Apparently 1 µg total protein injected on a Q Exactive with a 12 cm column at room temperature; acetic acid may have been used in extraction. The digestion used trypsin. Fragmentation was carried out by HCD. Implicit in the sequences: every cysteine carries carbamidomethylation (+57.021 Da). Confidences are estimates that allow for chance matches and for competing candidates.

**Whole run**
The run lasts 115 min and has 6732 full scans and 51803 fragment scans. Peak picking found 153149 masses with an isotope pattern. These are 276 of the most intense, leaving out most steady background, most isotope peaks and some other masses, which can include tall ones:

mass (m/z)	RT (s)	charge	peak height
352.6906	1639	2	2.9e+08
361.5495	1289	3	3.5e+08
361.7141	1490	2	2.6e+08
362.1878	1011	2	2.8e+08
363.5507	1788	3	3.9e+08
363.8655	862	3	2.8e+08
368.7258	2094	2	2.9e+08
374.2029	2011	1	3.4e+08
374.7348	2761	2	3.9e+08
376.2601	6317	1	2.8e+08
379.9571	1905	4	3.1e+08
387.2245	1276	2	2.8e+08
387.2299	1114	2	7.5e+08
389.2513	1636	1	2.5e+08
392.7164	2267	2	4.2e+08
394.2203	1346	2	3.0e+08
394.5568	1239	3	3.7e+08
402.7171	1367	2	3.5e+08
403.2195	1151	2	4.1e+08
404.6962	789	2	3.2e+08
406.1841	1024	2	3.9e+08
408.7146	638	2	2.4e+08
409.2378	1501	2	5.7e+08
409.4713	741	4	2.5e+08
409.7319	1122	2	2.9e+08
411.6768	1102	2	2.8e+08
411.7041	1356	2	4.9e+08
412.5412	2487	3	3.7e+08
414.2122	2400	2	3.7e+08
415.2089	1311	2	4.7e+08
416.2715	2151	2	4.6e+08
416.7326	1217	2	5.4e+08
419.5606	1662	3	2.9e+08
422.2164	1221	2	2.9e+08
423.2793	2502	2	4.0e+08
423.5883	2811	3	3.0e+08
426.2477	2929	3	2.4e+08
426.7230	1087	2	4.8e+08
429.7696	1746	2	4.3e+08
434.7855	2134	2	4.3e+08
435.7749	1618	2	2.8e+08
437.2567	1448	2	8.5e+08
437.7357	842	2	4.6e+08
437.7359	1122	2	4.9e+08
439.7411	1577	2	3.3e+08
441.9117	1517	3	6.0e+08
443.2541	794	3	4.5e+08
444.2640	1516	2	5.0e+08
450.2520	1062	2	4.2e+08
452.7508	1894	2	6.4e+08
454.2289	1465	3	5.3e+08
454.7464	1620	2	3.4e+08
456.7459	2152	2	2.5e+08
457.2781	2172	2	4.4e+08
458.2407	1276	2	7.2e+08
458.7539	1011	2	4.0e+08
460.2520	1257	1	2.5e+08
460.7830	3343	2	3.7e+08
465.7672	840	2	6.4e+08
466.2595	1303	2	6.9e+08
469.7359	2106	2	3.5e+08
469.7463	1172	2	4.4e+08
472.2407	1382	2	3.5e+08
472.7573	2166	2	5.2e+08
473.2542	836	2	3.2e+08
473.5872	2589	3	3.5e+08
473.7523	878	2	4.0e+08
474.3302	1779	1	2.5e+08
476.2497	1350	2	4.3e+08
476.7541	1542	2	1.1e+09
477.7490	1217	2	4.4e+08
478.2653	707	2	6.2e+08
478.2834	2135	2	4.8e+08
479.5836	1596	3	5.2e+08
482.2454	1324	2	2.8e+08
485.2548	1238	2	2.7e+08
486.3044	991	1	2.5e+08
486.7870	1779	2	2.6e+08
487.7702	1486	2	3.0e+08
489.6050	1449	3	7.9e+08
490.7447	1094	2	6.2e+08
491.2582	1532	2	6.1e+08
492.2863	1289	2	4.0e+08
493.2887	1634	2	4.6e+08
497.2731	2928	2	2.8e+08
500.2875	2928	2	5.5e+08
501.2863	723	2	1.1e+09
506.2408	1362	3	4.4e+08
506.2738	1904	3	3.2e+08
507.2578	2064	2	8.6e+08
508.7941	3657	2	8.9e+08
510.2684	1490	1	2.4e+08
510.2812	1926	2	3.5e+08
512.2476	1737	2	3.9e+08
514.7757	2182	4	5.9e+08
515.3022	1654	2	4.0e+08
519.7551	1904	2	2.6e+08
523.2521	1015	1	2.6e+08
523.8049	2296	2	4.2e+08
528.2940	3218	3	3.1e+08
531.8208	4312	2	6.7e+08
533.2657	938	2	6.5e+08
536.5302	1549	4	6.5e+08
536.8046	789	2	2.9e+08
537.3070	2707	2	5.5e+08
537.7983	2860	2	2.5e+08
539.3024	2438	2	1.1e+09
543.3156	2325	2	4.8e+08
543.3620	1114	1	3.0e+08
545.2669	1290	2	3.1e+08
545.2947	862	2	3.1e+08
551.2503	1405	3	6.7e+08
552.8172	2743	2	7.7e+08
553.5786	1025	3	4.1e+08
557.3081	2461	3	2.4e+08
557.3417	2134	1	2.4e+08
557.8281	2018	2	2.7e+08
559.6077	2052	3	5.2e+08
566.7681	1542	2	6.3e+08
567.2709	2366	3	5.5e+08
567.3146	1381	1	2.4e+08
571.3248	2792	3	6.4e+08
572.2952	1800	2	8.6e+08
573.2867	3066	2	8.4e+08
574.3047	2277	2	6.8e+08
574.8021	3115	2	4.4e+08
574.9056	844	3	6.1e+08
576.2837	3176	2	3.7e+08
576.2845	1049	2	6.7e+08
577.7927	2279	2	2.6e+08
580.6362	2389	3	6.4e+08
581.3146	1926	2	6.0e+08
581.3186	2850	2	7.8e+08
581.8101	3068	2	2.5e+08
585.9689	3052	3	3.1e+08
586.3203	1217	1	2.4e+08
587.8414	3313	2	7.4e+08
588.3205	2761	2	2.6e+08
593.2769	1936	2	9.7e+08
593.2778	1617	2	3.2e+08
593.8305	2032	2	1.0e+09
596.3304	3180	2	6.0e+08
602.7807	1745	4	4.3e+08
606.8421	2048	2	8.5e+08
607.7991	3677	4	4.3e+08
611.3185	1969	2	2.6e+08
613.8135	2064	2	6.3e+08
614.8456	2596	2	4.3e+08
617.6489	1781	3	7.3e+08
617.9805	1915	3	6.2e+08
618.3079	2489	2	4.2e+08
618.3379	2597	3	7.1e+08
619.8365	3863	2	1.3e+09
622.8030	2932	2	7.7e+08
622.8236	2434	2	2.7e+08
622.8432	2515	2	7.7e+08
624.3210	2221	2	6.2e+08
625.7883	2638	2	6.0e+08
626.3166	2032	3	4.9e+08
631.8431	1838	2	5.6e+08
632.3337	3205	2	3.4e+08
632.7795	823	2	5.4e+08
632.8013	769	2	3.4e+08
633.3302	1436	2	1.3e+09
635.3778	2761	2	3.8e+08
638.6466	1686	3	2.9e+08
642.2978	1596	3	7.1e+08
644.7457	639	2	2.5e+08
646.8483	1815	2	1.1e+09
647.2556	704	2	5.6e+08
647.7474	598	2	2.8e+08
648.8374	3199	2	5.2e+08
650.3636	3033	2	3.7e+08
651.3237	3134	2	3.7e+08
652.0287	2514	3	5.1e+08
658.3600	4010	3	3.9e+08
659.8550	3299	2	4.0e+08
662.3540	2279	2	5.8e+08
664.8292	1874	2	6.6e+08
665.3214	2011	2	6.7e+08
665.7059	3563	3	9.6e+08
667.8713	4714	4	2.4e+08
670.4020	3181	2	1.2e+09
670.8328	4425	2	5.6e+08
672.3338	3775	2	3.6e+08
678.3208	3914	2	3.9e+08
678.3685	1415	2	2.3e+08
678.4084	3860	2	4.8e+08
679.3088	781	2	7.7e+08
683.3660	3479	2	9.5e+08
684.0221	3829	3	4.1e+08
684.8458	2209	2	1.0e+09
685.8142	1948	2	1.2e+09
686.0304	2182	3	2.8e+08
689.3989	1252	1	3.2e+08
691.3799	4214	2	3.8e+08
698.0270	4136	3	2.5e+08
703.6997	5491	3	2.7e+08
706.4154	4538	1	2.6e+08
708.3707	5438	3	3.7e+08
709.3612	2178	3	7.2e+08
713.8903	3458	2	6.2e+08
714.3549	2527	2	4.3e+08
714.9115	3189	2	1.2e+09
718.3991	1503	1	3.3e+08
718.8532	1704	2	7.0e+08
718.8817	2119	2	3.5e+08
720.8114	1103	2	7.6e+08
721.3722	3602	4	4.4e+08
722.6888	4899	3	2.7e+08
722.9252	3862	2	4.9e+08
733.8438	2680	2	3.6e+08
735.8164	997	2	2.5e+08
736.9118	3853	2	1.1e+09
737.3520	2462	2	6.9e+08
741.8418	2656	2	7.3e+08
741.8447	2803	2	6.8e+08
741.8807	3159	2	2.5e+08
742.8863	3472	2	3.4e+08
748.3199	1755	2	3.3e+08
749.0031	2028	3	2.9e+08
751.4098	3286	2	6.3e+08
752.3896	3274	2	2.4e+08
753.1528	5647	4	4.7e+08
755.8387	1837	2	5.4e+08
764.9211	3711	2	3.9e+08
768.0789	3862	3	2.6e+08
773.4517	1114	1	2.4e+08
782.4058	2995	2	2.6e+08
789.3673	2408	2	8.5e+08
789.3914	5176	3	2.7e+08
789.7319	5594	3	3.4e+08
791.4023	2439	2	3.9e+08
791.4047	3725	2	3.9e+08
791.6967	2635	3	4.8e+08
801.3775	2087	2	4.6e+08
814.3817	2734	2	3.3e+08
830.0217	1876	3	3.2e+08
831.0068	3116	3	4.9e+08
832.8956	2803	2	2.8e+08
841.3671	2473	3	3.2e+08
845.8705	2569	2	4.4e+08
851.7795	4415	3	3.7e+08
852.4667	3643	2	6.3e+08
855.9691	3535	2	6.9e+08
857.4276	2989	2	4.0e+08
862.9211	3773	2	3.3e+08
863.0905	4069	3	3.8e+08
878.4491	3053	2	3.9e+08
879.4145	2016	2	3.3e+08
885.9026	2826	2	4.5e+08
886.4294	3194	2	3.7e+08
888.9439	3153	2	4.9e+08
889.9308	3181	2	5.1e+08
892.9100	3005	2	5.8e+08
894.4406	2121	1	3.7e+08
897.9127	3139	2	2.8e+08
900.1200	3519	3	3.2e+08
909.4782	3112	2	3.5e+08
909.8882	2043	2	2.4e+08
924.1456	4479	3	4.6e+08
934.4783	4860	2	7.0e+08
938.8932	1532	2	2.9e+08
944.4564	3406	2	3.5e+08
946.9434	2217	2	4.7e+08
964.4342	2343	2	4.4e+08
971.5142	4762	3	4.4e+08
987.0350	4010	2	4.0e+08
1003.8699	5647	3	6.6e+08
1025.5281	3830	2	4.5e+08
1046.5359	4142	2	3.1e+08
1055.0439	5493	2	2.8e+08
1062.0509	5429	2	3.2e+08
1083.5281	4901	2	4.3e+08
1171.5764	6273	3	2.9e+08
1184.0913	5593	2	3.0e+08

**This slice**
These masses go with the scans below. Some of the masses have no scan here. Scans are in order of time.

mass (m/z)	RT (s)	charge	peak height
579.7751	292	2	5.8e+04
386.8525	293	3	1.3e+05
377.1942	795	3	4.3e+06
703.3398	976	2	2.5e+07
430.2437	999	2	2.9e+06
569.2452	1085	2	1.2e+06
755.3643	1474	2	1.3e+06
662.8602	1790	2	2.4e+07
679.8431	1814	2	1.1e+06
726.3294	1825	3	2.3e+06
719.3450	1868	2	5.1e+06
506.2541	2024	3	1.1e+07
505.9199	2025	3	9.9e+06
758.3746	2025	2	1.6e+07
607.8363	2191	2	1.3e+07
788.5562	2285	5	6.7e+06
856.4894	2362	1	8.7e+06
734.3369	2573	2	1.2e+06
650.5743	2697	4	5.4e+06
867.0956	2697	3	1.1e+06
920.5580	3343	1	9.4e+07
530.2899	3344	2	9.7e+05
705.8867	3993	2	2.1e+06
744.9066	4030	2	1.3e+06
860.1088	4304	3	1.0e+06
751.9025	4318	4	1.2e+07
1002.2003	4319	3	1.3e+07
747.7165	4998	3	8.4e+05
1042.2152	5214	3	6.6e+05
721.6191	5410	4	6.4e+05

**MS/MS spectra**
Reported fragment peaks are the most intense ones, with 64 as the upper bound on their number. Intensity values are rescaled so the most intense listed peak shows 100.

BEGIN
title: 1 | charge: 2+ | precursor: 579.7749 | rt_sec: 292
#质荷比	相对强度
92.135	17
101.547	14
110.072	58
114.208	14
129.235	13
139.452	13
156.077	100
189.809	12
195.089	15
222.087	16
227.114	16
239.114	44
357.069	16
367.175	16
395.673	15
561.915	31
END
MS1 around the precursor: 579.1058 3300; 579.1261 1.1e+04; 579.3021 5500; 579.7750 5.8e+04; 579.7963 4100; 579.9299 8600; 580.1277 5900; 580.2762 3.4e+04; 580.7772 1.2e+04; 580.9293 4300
Peaks accounted for: 156.077 y1 +H, 227.114 y2 +A, 239.114 b2 +TH, 367.175 b3 +Q, 110.072 Imm-H
Rank 1: THQHQGTAAAH
Probability correct: 90%

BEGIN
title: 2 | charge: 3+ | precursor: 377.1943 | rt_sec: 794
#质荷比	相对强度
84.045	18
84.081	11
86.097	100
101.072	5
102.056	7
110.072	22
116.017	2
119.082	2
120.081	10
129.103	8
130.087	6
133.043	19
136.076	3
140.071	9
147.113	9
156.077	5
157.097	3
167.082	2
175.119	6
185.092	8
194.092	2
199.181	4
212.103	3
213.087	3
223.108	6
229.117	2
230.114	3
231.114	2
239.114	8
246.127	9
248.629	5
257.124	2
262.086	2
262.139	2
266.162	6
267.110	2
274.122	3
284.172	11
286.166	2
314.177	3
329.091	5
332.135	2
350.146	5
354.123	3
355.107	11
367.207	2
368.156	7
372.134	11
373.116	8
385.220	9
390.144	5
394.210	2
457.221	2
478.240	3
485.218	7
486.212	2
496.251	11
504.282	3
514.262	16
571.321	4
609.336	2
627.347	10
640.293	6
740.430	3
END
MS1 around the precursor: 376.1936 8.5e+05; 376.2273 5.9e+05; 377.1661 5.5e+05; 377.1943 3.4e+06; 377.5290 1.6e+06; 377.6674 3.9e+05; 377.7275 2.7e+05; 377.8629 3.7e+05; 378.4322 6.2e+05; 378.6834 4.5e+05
Peaks accounted for: 147.113 y1 +K, 284.172 y2 +H, 385.220 y3 +T, 514.262 y4 +E, 627.347 y5 +I, 314.177 y5^2+, 740.430 y6 +L, 230.114 b2 +QT, 390.144 b3 +C, 129.103 y1-18, 130.087 y1-17, 266.162 y2-18, 367.207 y3-18, 496.251 y4-18, 248.629 y4-18^2+, 609.336 y5-18, 212.103 b2-18, 213.087 b2-17, 372.134 b3-18, 373.116 b3-17, 485.218 b4-18, 101.072 a1, 239.114 TH internal, 246.127 CL-28 internal, 262.086 TC internal, 274.122 CL internal, 350.146 ETH-18 internal, 368.156 ETH internal, 84.045 Imm-E-18, 84.081 Imm-K-17, 86.097 Imm-L/I, 102.056 Imm-E, 110.072 Imm-H, 133.043 Imm-C(cam)
Rank 1: QTCLIETHK
Probability correct: 99%

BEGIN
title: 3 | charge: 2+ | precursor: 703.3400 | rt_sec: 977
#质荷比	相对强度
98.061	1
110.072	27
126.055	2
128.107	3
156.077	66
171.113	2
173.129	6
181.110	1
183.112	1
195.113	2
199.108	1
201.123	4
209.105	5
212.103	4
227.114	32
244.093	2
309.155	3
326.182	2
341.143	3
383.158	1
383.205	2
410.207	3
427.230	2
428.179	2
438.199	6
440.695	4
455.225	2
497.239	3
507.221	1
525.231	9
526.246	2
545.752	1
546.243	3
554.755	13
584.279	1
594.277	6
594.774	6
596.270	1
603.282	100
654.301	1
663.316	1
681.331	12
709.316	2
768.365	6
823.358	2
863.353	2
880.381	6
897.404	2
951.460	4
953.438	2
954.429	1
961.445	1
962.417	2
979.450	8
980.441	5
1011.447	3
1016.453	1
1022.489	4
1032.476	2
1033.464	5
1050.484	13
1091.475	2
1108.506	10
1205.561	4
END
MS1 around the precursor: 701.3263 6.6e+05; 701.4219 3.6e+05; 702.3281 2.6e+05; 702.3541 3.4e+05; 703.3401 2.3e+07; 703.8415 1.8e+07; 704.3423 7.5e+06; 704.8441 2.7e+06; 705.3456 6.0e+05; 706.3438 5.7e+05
Peaks accounted for: 156.077 y1 +H, 227.114 y2 +A, 326.182 y3 +V, 383.205 y4 +G, 584.279 y6 +SN, 681.331 y7 +P, 768.365 y8 +S, 897.404 y9 +E, 1011.447 y10 +N, 1108.506 y11 +P, 554.755 y11^2+, 1205.561 y12 +P, 603.282 y12^2+, 201.123 b2 +VT, 209.105 y2-18, 663.316 y7-18, 880.381 y9-17, 440.695 y9-17^2+, 1091.475 y11-17, 545.752 y11-18^2+, 546.243 y11-17^2+, 594.277 y12-18^2+, 594.774 y12-17^2+, 183.112 b2-18, 173.129 a2, 171.113 VA internal, 195.113 PP internal, 199.108 TP internal, 212.103 PN internal, 244.093 NE internal, 309.155 PPN internal, 410.207 TPPN internal, 428.179 PNES internal, 438.199 PPNE internal, 455.225 PSNGV internal, 525.231 PPNES internal, 110.072 Imm-H
Rank 1: VTPPNESPSNGVAH
Probability correct: 99%

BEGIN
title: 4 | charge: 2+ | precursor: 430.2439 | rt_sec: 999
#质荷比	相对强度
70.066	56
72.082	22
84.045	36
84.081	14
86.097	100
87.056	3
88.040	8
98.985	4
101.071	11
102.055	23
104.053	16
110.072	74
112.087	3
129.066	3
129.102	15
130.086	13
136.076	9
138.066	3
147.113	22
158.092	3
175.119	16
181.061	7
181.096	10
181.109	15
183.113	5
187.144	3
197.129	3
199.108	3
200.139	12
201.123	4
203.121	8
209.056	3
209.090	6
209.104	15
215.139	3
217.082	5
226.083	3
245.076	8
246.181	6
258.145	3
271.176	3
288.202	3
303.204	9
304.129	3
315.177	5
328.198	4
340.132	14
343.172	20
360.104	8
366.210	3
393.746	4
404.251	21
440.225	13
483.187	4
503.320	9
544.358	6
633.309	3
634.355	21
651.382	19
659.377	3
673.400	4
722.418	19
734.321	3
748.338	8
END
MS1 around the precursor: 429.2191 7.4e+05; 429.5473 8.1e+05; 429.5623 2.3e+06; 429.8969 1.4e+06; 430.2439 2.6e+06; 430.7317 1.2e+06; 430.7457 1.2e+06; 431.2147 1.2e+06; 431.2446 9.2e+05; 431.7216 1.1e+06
Peaks accounted for: 175.119 y1 +R, 288.202 y2 +L, 651.382 y5 +SYL, 722.418 y6 +A, 209.104 b2 +HA, 158.092 y1-17, 271.176 y2-17, 634.355 y5-17, 181.109 a2, 86.097 Imm-L/I, 110.072 Imm-H, 112.087 Imm-R-17, 136.076 Imm-Y
Rank 1: HASYLLR
Probability correct: 90%

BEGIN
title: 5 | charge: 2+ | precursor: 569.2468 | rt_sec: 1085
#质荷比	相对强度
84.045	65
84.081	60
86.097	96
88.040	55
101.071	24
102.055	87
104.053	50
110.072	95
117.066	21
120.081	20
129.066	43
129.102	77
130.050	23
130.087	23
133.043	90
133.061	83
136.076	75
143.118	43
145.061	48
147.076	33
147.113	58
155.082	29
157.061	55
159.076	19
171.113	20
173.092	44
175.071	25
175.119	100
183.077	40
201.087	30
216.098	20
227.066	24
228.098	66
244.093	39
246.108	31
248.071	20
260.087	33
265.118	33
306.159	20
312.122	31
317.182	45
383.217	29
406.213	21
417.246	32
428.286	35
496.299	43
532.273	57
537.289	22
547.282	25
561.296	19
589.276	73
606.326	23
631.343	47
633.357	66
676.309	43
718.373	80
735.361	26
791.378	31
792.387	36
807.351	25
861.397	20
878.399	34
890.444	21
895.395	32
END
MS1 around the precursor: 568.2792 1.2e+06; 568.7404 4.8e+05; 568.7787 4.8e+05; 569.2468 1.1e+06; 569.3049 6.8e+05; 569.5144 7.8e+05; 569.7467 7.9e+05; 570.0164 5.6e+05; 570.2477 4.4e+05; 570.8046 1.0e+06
Peaks accounted for: 175.119 y1 +R, 417.246 y3 +LE, 532.273 y4 +D, 631.343 y5 +V, 718.373 y6 +S, 878.399 y7 +C, 145.061 b2 +SG, 260.087 b3 +D, 117.066 a2, 84.045 Imm-E-18, 86.097 Imm-L/I, 88.040 Imm-D, 102.055 Imm-E, 133.043 Imm-C(cam)
Rank 1: SGDCSVDLER
Probability correct: 99%

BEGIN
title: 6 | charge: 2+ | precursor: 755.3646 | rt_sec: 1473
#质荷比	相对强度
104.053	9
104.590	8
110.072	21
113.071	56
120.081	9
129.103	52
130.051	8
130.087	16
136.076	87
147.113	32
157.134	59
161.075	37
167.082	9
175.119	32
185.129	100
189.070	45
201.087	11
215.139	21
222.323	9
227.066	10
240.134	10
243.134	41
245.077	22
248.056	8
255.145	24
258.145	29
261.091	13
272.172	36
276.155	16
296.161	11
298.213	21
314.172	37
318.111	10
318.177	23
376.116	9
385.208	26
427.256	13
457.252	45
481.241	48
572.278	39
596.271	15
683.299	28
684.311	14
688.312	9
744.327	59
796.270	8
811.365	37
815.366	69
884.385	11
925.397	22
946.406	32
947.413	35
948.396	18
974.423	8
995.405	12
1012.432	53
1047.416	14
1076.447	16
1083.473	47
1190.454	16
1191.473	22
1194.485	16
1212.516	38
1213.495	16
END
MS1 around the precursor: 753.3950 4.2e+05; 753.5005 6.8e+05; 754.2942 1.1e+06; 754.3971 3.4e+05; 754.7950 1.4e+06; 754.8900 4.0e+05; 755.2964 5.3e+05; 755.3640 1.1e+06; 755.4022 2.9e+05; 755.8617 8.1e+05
Peaks accounted for: 147.113 y1 +K, 318.177 y3 +GN, 481.241 y4 +Y, 596.271 y5 +D, 683.299 y6 +S, 811.365 y8 +GA, 925.397 y9 +N, 1012.432 y10 +S, 1083.473 y11 +A, 1212.516 y12 +E, 185.129 b2 +IA, 298.213 b3 +I, 427.256 b4 +E, 129.103 y1-18, 130.087 y1-17, 995.405 y10-17, 157.134 a2, 296.161 AIE-18 internal, 314.172 AIE internal, 385.208 AIEA internal, 136.076 Imm-Y
Rank 1: IAIEASNGASDYGNK
Probability correct: 99%
Probably mixed in: GMEDEMAGDDGQPR (2+), giving 175.119 y1, 189.070 b2, 272.172 y2, 318.111 b3, 457.252 y4, 572.278 y5, 744.327 y7, 815.366 y8, 946.406 y9

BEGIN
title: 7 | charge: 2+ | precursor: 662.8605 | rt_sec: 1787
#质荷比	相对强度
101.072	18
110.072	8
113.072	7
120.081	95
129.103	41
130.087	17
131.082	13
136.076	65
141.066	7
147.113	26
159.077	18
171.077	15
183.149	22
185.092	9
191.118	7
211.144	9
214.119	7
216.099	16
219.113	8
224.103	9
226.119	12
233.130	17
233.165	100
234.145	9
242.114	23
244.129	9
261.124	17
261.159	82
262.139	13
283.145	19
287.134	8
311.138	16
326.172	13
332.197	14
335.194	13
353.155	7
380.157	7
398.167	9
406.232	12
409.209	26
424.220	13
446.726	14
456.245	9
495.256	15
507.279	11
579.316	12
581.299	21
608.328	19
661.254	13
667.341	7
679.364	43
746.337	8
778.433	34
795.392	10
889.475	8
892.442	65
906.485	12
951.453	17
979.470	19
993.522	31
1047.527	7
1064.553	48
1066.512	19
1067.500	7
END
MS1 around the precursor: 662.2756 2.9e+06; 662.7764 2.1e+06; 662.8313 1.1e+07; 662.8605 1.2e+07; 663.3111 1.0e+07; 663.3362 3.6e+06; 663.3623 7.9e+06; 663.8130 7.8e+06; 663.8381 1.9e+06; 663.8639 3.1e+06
Peaks accounted for: 147.113 y1 +K, 234.145 y2 +S, 335.194 y3 +T, 406.232 y4 +A, 507.279 y5 +T, 608.328 y6 +T, 679.364 y7 +A, 778.433 y8 +V, 906.485 y9 +Q, 993.522 y10 +S, 1064.553 y11 +A, 261.159 b2 +LF, 332.197 b3 +A, 129.103 y1-18, 130.087 y1-17, 889.475 y9-17, 1047.527 y11-17, 233.165 a2, 191.118 FA-28 internal, 216.099 SQ internal, 219.113 FA internal, 287.134 ASQ internal, 101.072 Imm-Q, 120.081 Imm-F
Rank 1: LFASQVATTATSK
Probability correct: 99%
Probably mixed in: GTTSSPDTGIFDK (2+), giving 159.077 b2, 262.139 y2, 409.209 y3, 579.316 y5, 795.392 y7, 892.442 y8, 979.470 y9, 1066.512 y10

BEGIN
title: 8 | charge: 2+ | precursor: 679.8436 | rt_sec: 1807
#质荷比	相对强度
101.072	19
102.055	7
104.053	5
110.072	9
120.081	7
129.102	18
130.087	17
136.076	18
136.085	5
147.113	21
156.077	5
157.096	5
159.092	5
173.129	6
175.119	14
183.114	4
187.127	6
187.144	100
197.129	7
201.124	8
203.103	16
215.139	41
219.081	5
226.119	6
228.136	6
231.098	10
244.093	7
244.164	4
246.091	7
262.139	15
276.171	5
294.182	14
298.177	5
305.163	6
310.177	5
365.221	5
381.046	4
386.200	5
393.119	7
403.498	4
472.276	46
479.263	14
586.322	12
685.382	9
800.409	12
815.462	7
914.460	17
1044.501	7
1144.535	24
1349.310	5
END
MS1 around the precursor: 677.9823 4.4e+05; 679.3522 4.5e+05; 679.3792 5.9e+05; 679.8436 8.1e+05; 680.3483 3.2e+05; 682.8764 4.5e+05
Peaks accounted for: 147.113 y1 +K, 262.139 y2 +D, 472.276 y4 +PI, 586.322 y5 +N, 685.382 y6 +V, 800.409 y7 +D, 914.460 y8 +N, 1144.535 y10 +TE, 215.139 b2 +TL, 129.102 y1-18, 130.087 y1-17, 197.129 b2-18, 298.177 b3-18, 187.144 a2, 203.103 TE-28 internal, 231.098 TE internal, 244.093 EN internal, 102.055 Imm-E
Rank 1: TLTENDVNPIDK
Probability correct: 99%

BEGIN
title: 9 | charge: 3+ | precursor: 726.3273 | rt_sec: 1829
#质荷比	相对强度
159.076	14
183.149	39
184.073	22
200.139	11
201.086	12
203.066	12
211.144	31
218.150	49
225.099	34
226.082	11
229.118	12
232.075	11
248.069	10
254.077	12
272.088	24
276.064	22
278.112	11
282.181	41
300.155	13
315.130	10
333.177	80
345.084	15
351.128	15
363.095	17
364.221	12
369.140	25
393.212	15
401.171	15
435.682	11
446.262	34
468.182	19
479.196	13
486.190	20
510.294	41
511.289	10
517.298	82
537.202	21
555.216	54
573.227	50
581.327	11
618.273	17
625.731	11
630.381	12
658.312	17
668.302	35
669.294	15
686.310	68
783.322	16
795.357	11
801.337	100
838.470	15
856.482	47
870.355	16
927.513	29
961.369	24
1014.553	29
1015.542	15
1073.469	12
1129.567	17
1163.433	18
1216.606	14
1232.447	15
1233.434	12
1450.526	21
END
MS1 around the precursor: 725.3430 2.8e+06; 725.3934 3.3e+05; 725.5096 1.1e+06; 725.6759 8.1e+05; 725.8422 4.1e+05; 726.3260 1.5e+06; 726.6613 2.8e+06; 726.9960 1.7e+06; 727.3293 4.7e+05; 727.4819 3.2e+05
Peaks accounted for: 218.150 y2 +AK, 333.177 y3 +D, 446.262 y4 +I, 517.298 y5 +A, 630.381 y6 +I, 364.221 y7^2+ +P, 856.482 y8 +E, 927.513 y9 +A, 1014.553 y10 +S, 1129.567 y11 +D, 1216.606 y12 +S, 225.099 b2 +HS, 486.190 b5 +SSS, 573.227 b6 +S, 686.310 b7 +L, 801.337 b8 +D, 401.171 b8^2+, 961.369 b9 +C, 1163.433 b11 +SD, 625.731 b12^2+ +S, 1450.526 b14 +AE, 200.139 y2-18, 838.470 y8-18, 468.182 b5-18, 555.216 b6-18, 278.112 b6-18^2+, 668.302 b7-18, 783.322 b8-18, 1232.447 b12-18, 658.312 a7, 159.076 SA internal, 183.149 PI-28 internal, 201.086 AE internal, 203.066 SD internal, 211.144 PI internal, 229.118 LD internal, 248.069 CS internal, 276.064 DC internal, 282.181 PIA internal, 300.155 AID internal, 345.084 DCS-18 internal, 363.095 DCS internal, 510.294 PIAID internal, 581.327 PIAIDA internal
Rank 1: HSSSSSLDCSDSAEPIAIDAK
Probability correct: 99%

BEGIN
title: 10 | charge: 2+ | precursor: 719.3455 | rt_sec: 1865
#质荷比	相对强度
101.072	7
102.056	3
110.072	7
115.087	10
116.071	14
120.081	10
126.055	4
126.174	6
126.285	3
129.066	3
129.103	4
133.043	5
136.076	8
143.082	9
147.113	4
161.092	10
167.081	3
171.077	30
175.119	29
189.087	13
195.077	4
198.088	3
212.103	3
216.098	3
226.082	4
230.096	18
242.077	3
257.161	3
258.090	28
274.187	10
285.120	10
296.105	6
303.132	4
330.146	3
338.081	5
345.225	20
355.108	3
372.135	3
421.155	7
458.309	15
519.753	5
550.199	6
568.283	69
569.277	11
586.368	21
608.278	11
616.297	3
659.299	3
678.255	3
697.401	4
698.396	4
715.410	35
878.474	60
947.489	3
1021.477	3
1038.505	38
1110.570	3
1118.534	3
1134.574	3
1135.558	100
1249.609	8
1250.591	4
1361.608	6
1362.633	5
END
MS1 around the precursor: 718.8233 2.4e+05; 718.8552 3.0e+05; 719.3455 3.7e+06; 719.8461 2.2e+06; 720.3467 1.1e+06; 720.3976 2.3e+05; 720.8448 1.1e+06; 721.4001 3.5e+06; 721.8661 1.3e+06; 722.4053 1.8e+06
Peaks accounted for: 175.119 y1 +R, 274.187 y2 +V, 345.225 y3 +A, 458.309 y4 +L, 586.368 y5 +Q, 715.410 y6 +Q[Deamidated], 878.474 y7 +Y, 1038.505 y8 +C, 519.753 y8^2+, 1135.558 y9 +P, 568.283 y9^2+, 1249.609 y10 +N, 189.087 b2 +ST, 303.132 b3 +N, 257.161 y2-17, 1021.477 y8-17, 1118.534 y9-17, 171.077 b2-18, 285.120 b3-18, 161.092 a2, 198.088 TN-18 internal, 212.103 NP internal, 216.098 TN internal, 230.096 PC-28 internal, 258.090 PC internal, 372.135 NPC internal, 421.155 PCY internal, 550.199 PCYQ[Deamidated] internal, 678.255 PCYQ[Deamidated]Q internal, 101.072 Imm-Q, 133.043 Imm-C(cam), 136.076 Imm-Y
Rank 1: STNPCYQ[Deamidated]QLAVR
Probability correct: 98%

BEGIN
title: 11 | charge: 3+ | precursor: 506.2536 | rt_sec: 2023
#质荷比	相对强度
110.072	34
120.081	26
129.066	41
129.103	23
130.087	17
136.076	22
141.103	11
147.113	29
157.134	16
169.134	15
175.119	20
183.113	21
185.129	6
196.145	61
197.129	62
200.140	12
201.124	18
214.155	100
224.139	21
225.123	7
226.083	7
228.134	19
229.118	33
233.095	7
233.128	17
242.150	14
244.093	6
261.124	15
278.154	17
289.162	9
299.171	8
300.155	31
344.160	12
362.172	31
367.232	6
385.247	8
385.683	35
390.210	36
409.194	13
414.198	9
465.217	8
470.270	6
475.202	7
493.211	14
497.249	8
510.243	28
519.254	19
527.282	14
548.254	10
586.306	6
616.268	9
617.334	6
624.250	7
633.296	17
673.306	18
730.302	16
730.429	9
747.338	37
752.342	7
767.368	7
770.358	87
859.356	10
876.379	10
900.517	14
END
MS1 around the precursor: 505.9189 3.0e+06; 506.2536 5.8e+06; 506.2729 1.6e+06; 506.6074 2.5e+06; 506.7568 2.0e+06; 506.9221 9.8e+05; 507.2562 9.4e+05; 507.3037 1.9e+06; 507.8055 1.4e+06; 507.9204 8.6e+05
Peaks accounted for: 175.119 y1 +R, 289.162 y2 +N, 390.210 y3 +T, 519.254 y4 +E, 633.296 y5 +N, 747.338 y6 +N, 876.379 y7 +E, 229.118 b2 +LD, 300.155 b3 +A, 527.282 b5 +IN, 616.268 y5-17, 859.356 y7-17, 201.124 a2, 299.171 AIN internal, 414.198 DAIN internal
Rank 1: LDAINLENNETNR picked at isotope +1
Probability correct: 99%

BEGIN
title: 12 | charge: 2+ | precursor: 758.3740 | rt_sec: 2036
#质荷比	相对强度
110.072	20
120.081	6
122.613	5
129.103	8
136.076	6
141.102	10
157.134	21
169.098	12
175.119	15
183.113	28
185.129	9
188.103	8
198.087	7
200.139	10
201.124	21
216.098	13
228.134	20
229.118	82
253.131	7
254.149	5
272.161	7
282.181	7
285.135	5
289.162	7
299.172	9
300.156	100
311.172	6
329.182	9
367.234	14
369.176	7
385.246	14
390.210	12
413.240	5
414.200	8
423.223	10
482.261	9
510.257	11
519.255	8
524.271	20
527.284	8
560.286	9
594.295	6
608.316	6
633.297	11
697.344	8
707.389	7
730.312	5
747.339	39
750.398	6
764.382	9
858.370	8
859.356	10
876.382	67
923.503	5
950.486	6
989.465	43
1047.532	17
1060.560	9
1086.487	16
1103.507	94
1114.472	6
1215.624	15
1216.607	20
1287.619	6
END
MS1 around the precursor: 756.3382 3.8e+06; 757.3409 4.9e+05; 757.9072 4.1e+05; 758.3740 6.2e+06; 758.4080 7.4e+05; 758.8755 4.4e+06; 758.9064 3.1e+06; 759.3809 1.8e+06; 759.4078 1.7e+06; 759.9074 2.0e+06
Peaks accounted for: 175.119 y1 +R, 289.162 y2 +N, 390.210 y3 +T, 519.255 y4 +E, 633.297 y5 +N, 747.339 y6 +N, 876.382 y7 +E, 989.465 y8 +L, 1103.507 y9 +N, 1287.619 y11 +AI, 229.118 b2 +LD, 300.156 b3 +A, 413.240 b4 +I, 527.284 b5 +N, 730.312 y6-17, 858.370 y7-18, 859.356 y7-17, 1086.487 y9-17, 510.257 b5-17, 201.124 a2, 272.161 a3, 385.246 a4, 157.134 AI-28 internal, 185.129 AI internal, 200.139 IN-28 internal, 228.134 IN internal, 299.172 AIN internal, 414.200 DAIN internal
Rank 1: LDAINLENNETNR
Probability correct: 99%
Probably mixed in: NTIQHLIHHFEK (2+), giving 216.098 b2, 329.182 b3, 423.223 y3, 560.286 y4, 697.344 y5, 707.389 b6

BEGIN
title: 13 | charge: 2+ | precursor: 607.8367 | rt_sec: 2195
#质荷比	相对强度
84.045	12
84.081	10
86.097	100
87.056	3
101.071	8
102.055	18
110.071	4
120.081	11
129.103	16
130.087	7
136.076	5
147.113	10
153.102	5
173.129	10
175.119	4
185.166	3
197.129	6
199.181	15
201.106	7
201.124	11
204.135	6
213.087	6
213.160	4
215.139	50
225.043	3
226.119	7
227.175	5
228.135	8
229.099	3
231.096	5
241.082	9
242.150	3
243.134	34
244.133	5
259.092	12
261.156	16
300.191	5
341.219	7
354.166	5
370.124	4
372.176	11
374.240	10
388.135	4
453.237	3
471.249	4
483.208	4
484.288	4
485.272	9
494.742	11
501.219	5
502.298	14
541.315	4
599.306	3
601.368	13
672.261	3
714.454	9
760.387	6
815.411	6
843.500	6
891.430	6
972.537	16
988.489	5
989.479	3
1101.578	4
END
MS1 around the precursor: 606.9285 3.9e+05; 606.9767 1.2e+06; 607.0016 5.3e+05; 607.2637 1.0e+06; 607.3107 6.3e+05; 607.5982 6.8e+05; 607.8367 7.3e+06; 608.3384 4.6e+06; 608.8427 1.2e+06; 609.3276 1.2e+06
Peaks accounted for: 147.113 y1 +K, 261.156 y2 +N, 374.240 y3 +I, 502.298 y4 +Q, 601.368 y5 +V, 714.454 y6 +L, 843.500 y7 +E, 972.537 y8 +E, 1101.578 y9 +E, 243.134 b2 +LE, 372.176 b3 +E, 501.219 b4 +E, 129.103 y1-18, 130.087 y1-17, 484.288 y4-18, 485.272 y4-17, 354.166 b3-18, 483.208 b4-18, 215.139 a2, 185.166 LV-28 internal, 213.160 LV internal, 228.135 VQ internal, 231.096 EE-28 internal, 241.082 EE-18 internal, 242.150 QI internal, 259.092 EE internal, 341.219 LVQ internal, 370.124 EEE-18 internal, 388.135 EEE internal, 84.045 Imm-E-18, 84.081 Imm-K-17, 86.097 Imm-L/I, 87.056 Imm-N, 101.071 Imm-Q, 102.055 Imm-E
Rank 1: LEEELVQINK
Probability correct: 99%

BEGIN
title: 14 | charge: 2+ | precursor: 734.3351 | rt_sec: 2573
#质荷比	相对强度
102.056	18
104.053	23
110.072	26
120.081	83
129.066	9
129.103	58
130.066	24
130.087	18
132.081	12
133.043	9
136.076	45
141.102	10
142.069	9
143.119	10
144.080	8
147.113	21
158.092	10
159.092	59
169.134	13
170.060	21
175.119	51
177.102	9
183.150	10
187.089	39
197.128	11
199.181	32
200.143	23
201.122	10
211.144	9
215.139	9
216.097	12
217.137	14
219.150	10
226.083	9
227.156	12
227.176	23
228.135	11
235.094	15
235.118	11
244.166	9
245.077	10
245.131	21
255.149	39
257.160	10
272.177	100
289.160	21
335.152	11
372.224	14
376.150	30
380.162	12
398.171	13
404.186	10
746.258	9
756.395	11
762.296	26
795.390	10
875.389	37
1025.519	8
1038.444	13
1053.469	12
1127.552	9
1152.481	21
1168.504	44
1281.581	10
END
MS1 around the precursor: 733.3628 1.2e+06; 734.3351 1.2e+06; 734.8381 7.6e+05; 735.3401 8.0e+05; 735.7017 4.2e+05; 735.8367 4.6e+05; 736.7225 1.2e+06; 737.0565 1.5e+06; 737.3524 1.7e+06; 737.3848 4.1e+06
Peaks accounted for: 147.113 y1 +K, 795.390 y6, 1053.469 y8 +EE, 1168.504 y9 +D, 1281.581 y10 +I, 129.103 y1-18, 130.087 y1-17, 272.177 a2, 102.056 Imm-E, 136.076 Imm-Y, 159.092 Imm-W
Rank 1: WIDEEEENLYK
Probability correct: 90%

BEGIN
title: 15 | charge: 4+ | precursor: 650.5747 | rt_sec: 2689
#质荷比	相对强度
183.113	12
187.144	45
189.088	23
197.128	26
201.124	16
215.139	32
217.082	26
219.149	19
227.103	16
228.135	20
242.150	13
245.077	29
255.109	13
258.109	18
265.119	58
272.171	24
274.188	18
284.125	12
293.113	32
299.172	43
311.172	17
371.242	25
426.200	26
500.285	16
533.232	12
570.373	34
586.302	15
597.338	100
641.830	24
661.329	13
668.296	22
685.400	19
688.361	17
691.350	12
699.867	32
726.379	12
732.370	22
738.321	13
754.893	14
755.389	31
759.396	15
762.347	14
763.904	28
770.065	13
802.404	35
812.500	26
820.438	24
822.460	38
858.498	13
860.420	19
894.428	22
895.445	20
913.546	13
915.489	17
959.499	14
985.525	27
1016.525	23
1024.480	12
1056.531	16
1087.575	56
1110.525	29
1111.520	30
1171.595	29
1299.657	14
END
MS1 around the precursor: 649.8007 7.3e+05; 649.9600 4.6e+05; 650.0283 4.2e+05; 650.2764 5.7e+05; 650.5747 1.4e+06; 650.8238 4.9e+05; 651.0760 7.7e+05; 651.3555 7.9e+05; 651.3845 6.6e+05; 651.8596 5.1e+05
Peaks accounted for: 570.373 y5, 685.400 y6 +D, 822.460 y7 +H, 985.525 y8 +Y, 1171.595 y9 +W, 586.302 y9^2+, 1299.657 y10 +Q, 699.867 y11^2+ +V, 763.904 y12^2+ +Q, 820.438 y13^2+ +L, 293.113 b2 +YE, 691.350 y11-17^2+, 754.893 y12-18^2+, 755.389 y12-17^2+, 265.119 a2, 311.172 PVN internal, 426.200 PVND internal, 668.296 PVNDNQ internal
Rank 1: YEPVNDNQLQVQWYHDGRPLK
Probability correct: 99%

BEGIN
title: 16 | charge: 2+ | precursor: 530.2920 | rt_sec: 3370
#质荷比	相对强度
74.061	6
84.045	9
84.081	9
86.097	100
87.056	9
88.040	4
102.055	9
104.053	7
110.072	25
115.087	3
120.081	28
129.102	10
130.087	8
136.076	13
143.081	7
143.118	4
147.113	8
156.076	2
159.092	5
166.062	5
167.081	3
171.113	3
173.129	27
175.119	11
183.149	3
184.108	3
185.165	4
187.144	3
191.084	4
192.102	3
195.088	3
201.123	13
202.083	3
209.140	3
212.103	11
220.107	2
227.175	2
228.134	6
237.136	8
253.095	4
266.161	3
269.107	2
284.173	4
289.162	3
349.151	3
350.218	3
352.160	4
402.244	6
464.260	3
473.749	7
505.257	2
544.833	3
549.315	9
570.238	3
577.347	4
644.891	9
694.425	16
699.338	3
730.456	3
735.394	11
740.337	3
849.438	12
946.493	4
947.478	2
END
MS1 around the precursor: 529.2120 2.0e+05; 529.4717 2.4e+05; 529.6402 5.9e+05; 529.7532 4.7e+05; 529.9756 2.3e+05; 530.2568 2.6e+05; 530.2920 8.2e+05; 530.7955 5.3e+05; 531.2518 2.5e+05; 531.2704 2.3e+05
Peaks accounted for: 175.119 y1 +R, 289.162 y2 +N, 402.244 y3 +L, 549.315 y4 +F, 735.394 y5 +W, 849.438 y6 +N, 946.493 y7 +P, 473.749 y7^2+, 183.149 a2, 86.097 Imm-L/I, 87.056 Imm-N, 120.081 Imm-F, 159.092 Imm-W
Rank 1: IPNWFLNR
Probability correct: 99%

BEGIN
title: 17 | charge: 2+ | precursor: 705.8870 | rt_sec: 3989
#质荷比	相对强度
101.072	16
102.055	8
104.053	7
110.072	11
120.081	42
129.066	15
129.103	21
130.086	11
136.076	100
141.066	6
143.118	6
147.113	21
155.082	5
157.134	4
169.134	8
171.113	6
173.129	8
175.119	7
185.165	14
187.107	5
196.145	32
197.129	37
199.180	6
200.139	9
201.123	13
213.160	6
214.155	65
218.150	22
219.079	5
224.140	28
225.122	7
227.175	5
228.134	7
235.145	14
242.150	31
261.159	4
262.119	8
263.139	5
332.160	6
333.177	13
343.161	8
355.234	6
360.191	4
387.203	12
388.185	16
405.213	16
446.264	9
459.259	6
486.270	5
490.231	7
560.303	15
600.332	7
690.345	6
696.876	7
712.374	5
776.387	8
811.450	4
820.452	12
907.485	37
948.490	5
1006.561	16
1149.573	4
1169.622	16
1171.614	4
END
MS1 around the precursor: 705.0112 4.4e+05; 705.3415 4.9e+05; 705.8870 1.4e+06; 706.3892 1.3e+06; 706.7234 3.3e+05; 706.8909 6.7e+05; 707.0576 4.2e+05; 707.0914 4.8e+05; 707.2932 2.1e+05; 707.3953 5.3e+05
Peaks accounted for: 147.113 y1 +K, 218.150 y2 +A, 333.177 y3 +D, 446.264 y4 +L, 560.303 y5 +N, 820.452 y7 +LF, 907.485 y8 +S, 1006.561 y9 +V, 1169.622 y10 +Y, 242.150 b2 +QL, 405.213 b3 +Y, 129.103 y1-18, 130.086 y1-17, 200.139 y2-18, 201.123 y2-17, 690.345 y6-17, 224.140 b2-18, 225.122 b2-17, 387.203 b3-18, 388.185 b3-17, 486.270 b4-18, 948.490 b8-17, 101.072 a1, 214.155 a2, 696.876 precursor-18^2+, 187.107 VS internal, 228.134 NL internal, 235.145 YV-28 internal, 261.159 LF internal, 262.119 FN internal, 263.139 YV internal, 343.161 NLD internal, 490.231 FNLD internal, 120.081 Imm-F, 136.076 Imm-Y
Rank 1: QLYVSLFNLDAK
Probability correct: 99%

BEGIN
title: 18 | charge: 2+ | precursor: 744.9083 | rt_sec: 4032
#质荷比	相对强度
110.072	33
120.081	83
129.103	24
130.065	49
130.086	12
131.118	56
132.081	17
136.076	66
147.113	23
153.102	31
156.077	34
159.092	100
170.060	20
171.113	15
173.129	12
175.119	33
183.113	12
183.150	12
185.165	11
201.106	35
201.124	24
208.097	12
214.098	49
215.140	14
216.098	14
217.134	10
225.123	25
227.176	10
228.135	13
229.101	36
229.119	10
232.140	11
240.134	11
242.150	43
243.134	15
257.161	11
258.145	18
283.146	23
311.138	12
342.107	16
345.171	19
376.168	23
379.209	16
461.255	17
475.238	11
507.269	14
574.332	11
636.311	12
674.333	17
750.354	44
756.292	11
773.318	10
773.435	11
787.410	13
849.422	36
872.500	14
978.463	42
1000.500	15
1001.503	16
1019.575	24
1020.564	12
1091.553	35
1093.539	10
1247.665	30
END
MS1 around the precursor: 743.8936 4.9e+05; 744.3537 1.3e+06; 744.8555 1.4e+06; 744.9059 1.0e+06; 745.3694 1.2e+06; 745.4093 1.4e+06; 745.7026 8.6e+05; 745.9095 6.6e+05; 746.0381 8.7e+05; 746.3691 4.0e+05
Peaks accounted for: 147.113 y1 +K, 461.255 y3 +WQ, 574.332 y4 +L, 773.435 y6 +QA, 872.500 y7 +V, 1019.575 y8 +F, 1247.665 y10 +PM, 242.150 b2 +LQ, 129.103 y1-18, 130.086 y1-17, 257.161 y2-18, 258.145 y2-17, 225.123 b2-17, 376.168 PMF internal, 475.238 PMFV internal, 674.333 PMFVQA internal, 120.081 Imm-F, 159.092 Imm-W
Rank 1: LQPMFVQALWQK
Probability correct: 99%
Probably mixed in: WNTENQLGTVIEVNEQFGR (3+), giving 175.119 y1, 232.140 y2, 379.209 y3, 507.269 y4, 636.311 y5, 750.354 y6, 849.422 y7, 978.463 y8, 1091.553 y9

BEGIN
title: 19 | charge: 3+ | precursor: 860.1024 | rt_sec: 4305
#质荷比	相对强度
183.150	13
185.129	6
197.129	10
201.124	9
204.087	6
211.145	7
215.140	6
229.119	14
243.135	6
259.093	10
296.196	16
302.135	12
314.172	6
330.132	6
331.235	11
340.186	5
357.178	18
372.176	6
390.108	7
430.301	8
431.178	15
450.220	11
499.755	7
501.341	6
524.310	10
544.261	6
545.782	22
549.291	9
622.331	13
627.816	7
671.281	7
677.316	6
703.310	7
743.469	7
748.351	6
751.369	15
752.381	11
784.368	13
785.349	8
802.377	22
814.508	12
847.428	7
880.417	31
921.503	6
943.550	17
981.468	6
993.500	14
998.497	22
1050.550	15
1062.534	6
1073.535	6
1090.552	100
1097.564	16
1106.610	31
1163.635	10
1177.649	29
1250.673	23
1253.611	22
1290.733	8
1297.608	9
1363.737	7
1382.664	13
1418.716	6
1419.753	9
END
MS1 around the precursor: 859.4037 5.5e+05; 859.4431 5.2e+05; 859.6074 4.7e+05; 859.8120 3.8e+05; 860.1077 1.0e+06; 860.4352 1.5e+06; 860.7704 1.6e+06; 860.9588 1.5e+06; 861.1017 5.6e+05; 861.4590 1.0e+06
Peaks accounted for: 622.331 y5, 751.369 y6 +E, 880.417 y7 +E, 993.500 y8 +I, 1090.552 y9 +P, 545.782 y9^2+, 1253.611 y10 +Y, 1382.664 y11 +E, 201.124 b2 +LS, 703.310 b6, 802.377 b7 +V, 998.497 b9 +PV, 1097.564 b10 +V, 1073.535 y9-17, 296.196 b3-18, 784.368 b7-18, 785.349 b7-17, 981.468 b9-17, 183.150 PI-28 internal, 197.129 VP internal, 211.145 PI internal, 215.140 IE-28 internal, 229.119 VE internal, 243.135 IE internal, 259.093 EE internal, 340.186 PIE internal, 372.176 IEE internal, 390.108 CND internal, 524.310 PVVVE internal
Rank 1: LSLCNDVPVVVEYPIEENGYLR
Probability correct: 99%
Probably mixed in: TAEELAYEAELAVLAK (2+), giving 302.135 b3, 331.235 y3, 430.301 y4, 431.178 b4, 501.341 y5, 544.261 b5, 743.469 y7, 814.508 y8, 943.550 y9, 1106.610 y10, 1177.649 y11, 1290.733 y12

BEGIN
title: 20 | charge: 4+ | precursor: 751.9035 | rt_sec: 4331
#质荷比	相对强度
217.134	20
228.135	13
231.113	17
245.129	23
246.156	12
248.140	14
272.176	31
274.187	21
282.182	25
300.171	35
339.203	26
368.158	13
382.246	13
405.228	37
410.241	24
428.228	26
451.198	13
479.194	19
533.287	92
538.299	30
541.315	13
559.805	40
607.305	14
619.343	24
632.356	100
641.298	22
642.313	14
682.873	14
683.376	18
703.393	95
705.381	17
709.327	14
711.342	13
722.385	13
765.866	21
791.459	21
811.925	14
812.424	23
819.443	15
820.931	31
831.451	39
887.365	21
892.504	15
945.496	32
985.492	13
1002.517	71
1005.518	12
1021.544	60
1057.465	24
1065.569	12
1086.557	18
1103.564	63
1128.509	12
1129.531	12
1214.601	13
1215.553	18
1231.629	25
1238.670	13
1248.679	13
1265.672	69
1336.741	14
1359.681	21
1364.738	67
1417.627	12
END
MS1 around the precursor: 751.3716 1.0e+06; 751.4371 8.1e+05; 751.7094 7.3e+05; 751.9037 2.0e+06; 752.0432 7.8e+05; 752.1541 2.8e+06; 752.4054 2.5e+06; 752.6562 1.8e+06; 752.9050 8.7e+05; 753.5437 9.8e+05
Peaks accounted for: 274.187 y2 +VR, 405.228 y3 +M, 533.287 y4 +Q, 632.356 y5 +V, 703.393 y6 +A, 831.451 y7 +Q, 945.496 y8 +N, 1002.517 y9 +G, 1103.564 y10 +T, 1231.629 y11 +Q, 1359.681 y13 +GA, 820.931 y16^2+ +PAL, 300.171 b2 +LW, 428.228 b3 +Q, 541.315 b4 +L, 791.459 b6 +LH, 892.504 b7 +T, 1021.544 b8 +E, 559.805 b9^2+ +P, 1265.672 b10 +F, 1364.738 b11 +V, 682.873 b11^2+, 985.492 y9-17, 1214.601 y11-17, 607.305 y11-18^2+, 811.925 y16-18^2+, 812.424 y16-17^2+, 272.176 a2, 1336.741 a11, 217.134 PF-28 internal, 228.135 VQ internal, 245.129 PF internal, 282.182 PAL internal, 339.203 PALG internal, 368.158 HTE internal, 410.241 PALGA internal, 538.299 PALGAQ internal, 683.376 b11^2+ 13C
Rank 1: LWQLLHTEPFVPALGAQTGNQAVQMVR
Probability correct: 99%

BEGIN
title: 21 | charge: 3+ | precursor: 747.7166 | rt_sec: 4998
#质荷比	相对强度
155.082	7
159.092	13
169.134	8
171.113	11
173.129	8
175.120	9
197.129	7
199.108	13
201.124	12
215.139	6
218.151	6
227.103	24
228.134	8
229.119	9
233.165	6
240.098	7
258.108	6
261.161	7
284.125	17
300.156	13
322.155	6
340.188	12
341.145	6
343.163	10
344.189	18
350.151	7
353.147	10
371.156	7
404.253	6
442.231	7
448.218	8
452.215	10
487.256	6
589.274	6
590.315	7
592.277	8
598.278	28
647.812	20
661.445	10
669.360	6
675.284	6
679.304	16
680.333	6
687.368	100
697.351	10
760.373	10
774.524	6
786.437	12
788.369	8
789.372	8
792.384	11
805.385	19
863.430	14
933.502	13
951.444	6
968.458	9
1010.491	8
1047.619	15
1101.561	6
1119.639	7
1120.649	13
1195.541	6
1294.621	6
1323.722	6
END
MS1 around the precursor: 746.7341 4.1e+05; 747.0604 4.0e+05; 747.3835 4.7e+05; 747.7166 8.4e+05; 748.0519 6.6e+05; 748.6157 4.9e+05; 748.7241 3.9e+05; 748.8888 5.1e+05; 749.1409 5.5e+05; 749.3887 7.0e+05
Peaks accounted for: 218.151 y2 +AK, 404.253 y4 +SV, 590.315 y6 +GE, 687.368 y7 +P, 344.189 y7^2+, 786.437 y8 +V, 933.502 y9 +F, 350.151 b2 +WY, 805.385 b6, 968.458 b7 +Y, 201.124 y2-17, 669.360 y7-18, 675.284 b5-17, 788.369 b6-17, 322.155 a2, 284.125 PGE internal, 340.188 PEL internal, 343.163 LDN internal, 371.156 PGES internal, 487.256 PELF internal, 159.092 Imm-W, 789.372 b6-17 13C
Rank 1: WYLDNIYPELFVPGESVAK picked at isotope +1
Probability correct: 99%

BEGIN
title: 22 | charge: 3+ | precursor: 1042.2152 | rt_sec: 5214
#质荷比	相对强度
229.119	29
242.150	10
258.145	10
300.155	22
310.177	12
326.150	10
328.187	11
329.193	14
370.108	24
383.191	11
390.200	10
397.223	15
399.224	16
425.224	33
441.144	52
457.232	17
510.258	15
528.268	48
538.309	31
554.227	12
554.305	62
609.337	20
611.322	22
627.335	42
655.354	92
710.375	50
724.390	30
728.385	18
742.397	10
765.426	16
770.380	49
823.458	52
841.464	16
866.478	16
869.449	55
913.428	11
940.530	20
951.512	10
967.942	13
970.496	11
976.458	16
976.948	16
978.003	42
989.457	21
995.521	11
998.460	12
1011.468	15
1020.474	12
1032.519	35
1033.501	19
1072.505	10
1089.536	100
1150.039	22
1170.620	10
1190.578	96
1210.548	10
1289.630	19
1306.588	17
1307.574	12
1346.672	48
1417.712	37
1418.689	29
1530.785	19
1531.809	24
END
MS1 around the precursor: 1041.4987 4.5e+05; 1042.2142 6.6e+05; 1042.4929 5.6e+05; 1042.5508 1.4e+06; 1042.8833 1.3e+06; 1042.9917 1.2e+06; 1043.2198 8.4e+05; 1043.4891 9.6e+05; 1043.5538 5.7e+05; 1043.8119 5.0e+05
Peaks accounted for: 329.193 y3 +GPR, 554.305 y5 +PQ, 655.354 y6 +T, 770.380 y7 +D, 869.449 y8 +V, 1032.519 y9 +Y, 1089.536 y10 +G, 1190.578 y11 +T, 1289.630 y12 +V, 1346.672 y13 +G, 1417.712 y14 +A, 1530.785 y15 +I, 978.003 y19^2+, 229.119 b2 +EV, 328.187 b3 +V, 457.232 b4 +E, 528.268 b5 +A, 627.335 b6 +V, 728.385 b7 +T, 841.464 b8 +I, 940.530 b9 +V, 1170.620 b11 +ET, 1072.505 y10-17, 310.177 b3-18, 510.258 b5-18, 710.375 b7-18, 823.458 b8-18, 242.150 IAG internal, 258.145 GVT internal, 300.155 VEA internal, 399.224 VVEA internal, 425.224 PPMV internal, 538.309 PPMVI internal
Rank 1: EVVEAVTIVETPPMVIAGVTGYVDTPQGPR
Probability correct: 99%

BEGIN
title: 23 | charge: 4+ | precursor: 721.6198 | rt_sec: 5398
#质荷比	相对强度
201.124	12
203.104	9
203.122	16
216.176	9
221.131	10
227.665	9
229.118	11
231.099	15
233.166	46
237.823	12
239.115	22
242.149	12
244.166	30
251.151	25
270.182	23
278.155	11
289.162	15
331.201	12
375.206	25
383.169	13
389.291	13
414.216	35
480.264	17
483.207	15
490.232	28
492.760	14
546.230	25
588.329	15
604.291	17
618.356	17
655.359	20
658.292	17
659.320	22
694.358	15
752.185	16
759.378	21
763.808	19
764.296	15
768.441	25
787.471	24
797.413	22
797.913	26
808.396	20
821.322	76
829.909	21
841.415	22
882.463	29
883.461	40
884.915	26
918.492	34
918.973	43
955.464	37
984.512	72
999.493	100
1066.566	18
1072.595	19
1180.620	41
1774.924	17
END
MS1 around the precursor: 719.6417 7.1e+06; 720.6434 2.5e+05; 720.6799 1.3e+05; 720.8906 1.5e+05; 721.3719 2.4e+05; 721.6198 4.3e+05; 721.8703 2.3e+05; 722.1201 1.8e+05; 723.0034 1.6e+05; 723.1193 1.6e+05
Peaks accounted for: 278.155 y2 +MK, 490.232 y4 +PD, 764.296 y6 +CN, 821.322 y7 +G, 239.115 b2 +HT, 480.264 b4 +IQ, 694.358 b6 +VD, 841.415 b7 +F, 797.413 b13^2+, 882.463 b15^2+ +LG, 955.464 y17-18^2+, 655.359 b11-18^2+, 242.149 LGA internal, 414.216 YLH internal, 797.913 b13^2+ 13C
Rank 1: HTIQVDFLPYLHELGALIGCNPDMK picked at isotope +2
Probability correct: 90%

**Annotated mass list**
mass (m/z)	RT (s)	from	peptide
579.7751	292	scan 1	THQHQGTAAAH
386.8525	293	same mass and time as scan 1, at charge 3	THQHQGTAAAH
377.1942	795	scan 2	QTCLIETHK
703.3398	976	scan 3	VTPPNESPSNGVAH
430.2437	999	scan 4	HASYLLR
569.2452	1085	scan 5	SGDCSVDLER
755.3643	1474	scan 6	IAIEASNGASDYGNK
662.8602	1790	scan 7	LFASQVATTATSK
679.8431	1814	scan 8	TLTENDVNPIDK
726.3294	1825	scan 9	HSSSSSLDCSDSAEPIAIDAK
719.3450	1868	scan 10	STNPCYQ[Deamidated]QLAVR
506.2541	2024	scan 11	LDAINLENNETNR picked at isotope +1
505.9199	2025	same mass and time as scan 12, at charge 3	LDAINLENNETNR
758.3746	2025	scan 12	LDAINLENNETNR
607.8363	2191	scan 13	LEEELVQINK
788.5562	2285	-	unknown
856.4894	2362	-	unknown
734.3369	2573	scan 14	WIDEEEENLYK
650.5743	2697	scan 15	YEPVNDNQLQVQWYHDGRPLK
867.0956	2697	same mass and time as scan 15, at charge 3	YEPVNDNQLQVQWYHDGRPLK
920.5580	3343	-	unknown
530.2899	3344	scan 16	IPNWFLNR
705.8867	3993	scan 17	QLYVSLFNLDAK
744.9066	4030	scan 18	LQPMFVQALWQK
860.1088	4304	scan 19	LSLCNDVPVVVEYPIEENGYLR
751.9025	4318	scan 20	LWQLLHTEPFVPALGAQTGNQAVQMVR
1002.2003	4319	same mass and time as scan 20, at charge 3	LWQLLHTEPFVPALGAQTGNQAVQMVR
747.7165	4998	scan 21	WYLDNIYPELFVPGESVAK picked at isotope +1
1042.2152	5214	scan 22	EVVEAVTIVETPPMVIAGVTGYVDTPQGPR
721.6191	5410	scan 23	HTIQVDFLPYLHELGALIGCNPDMK picked at isotope +2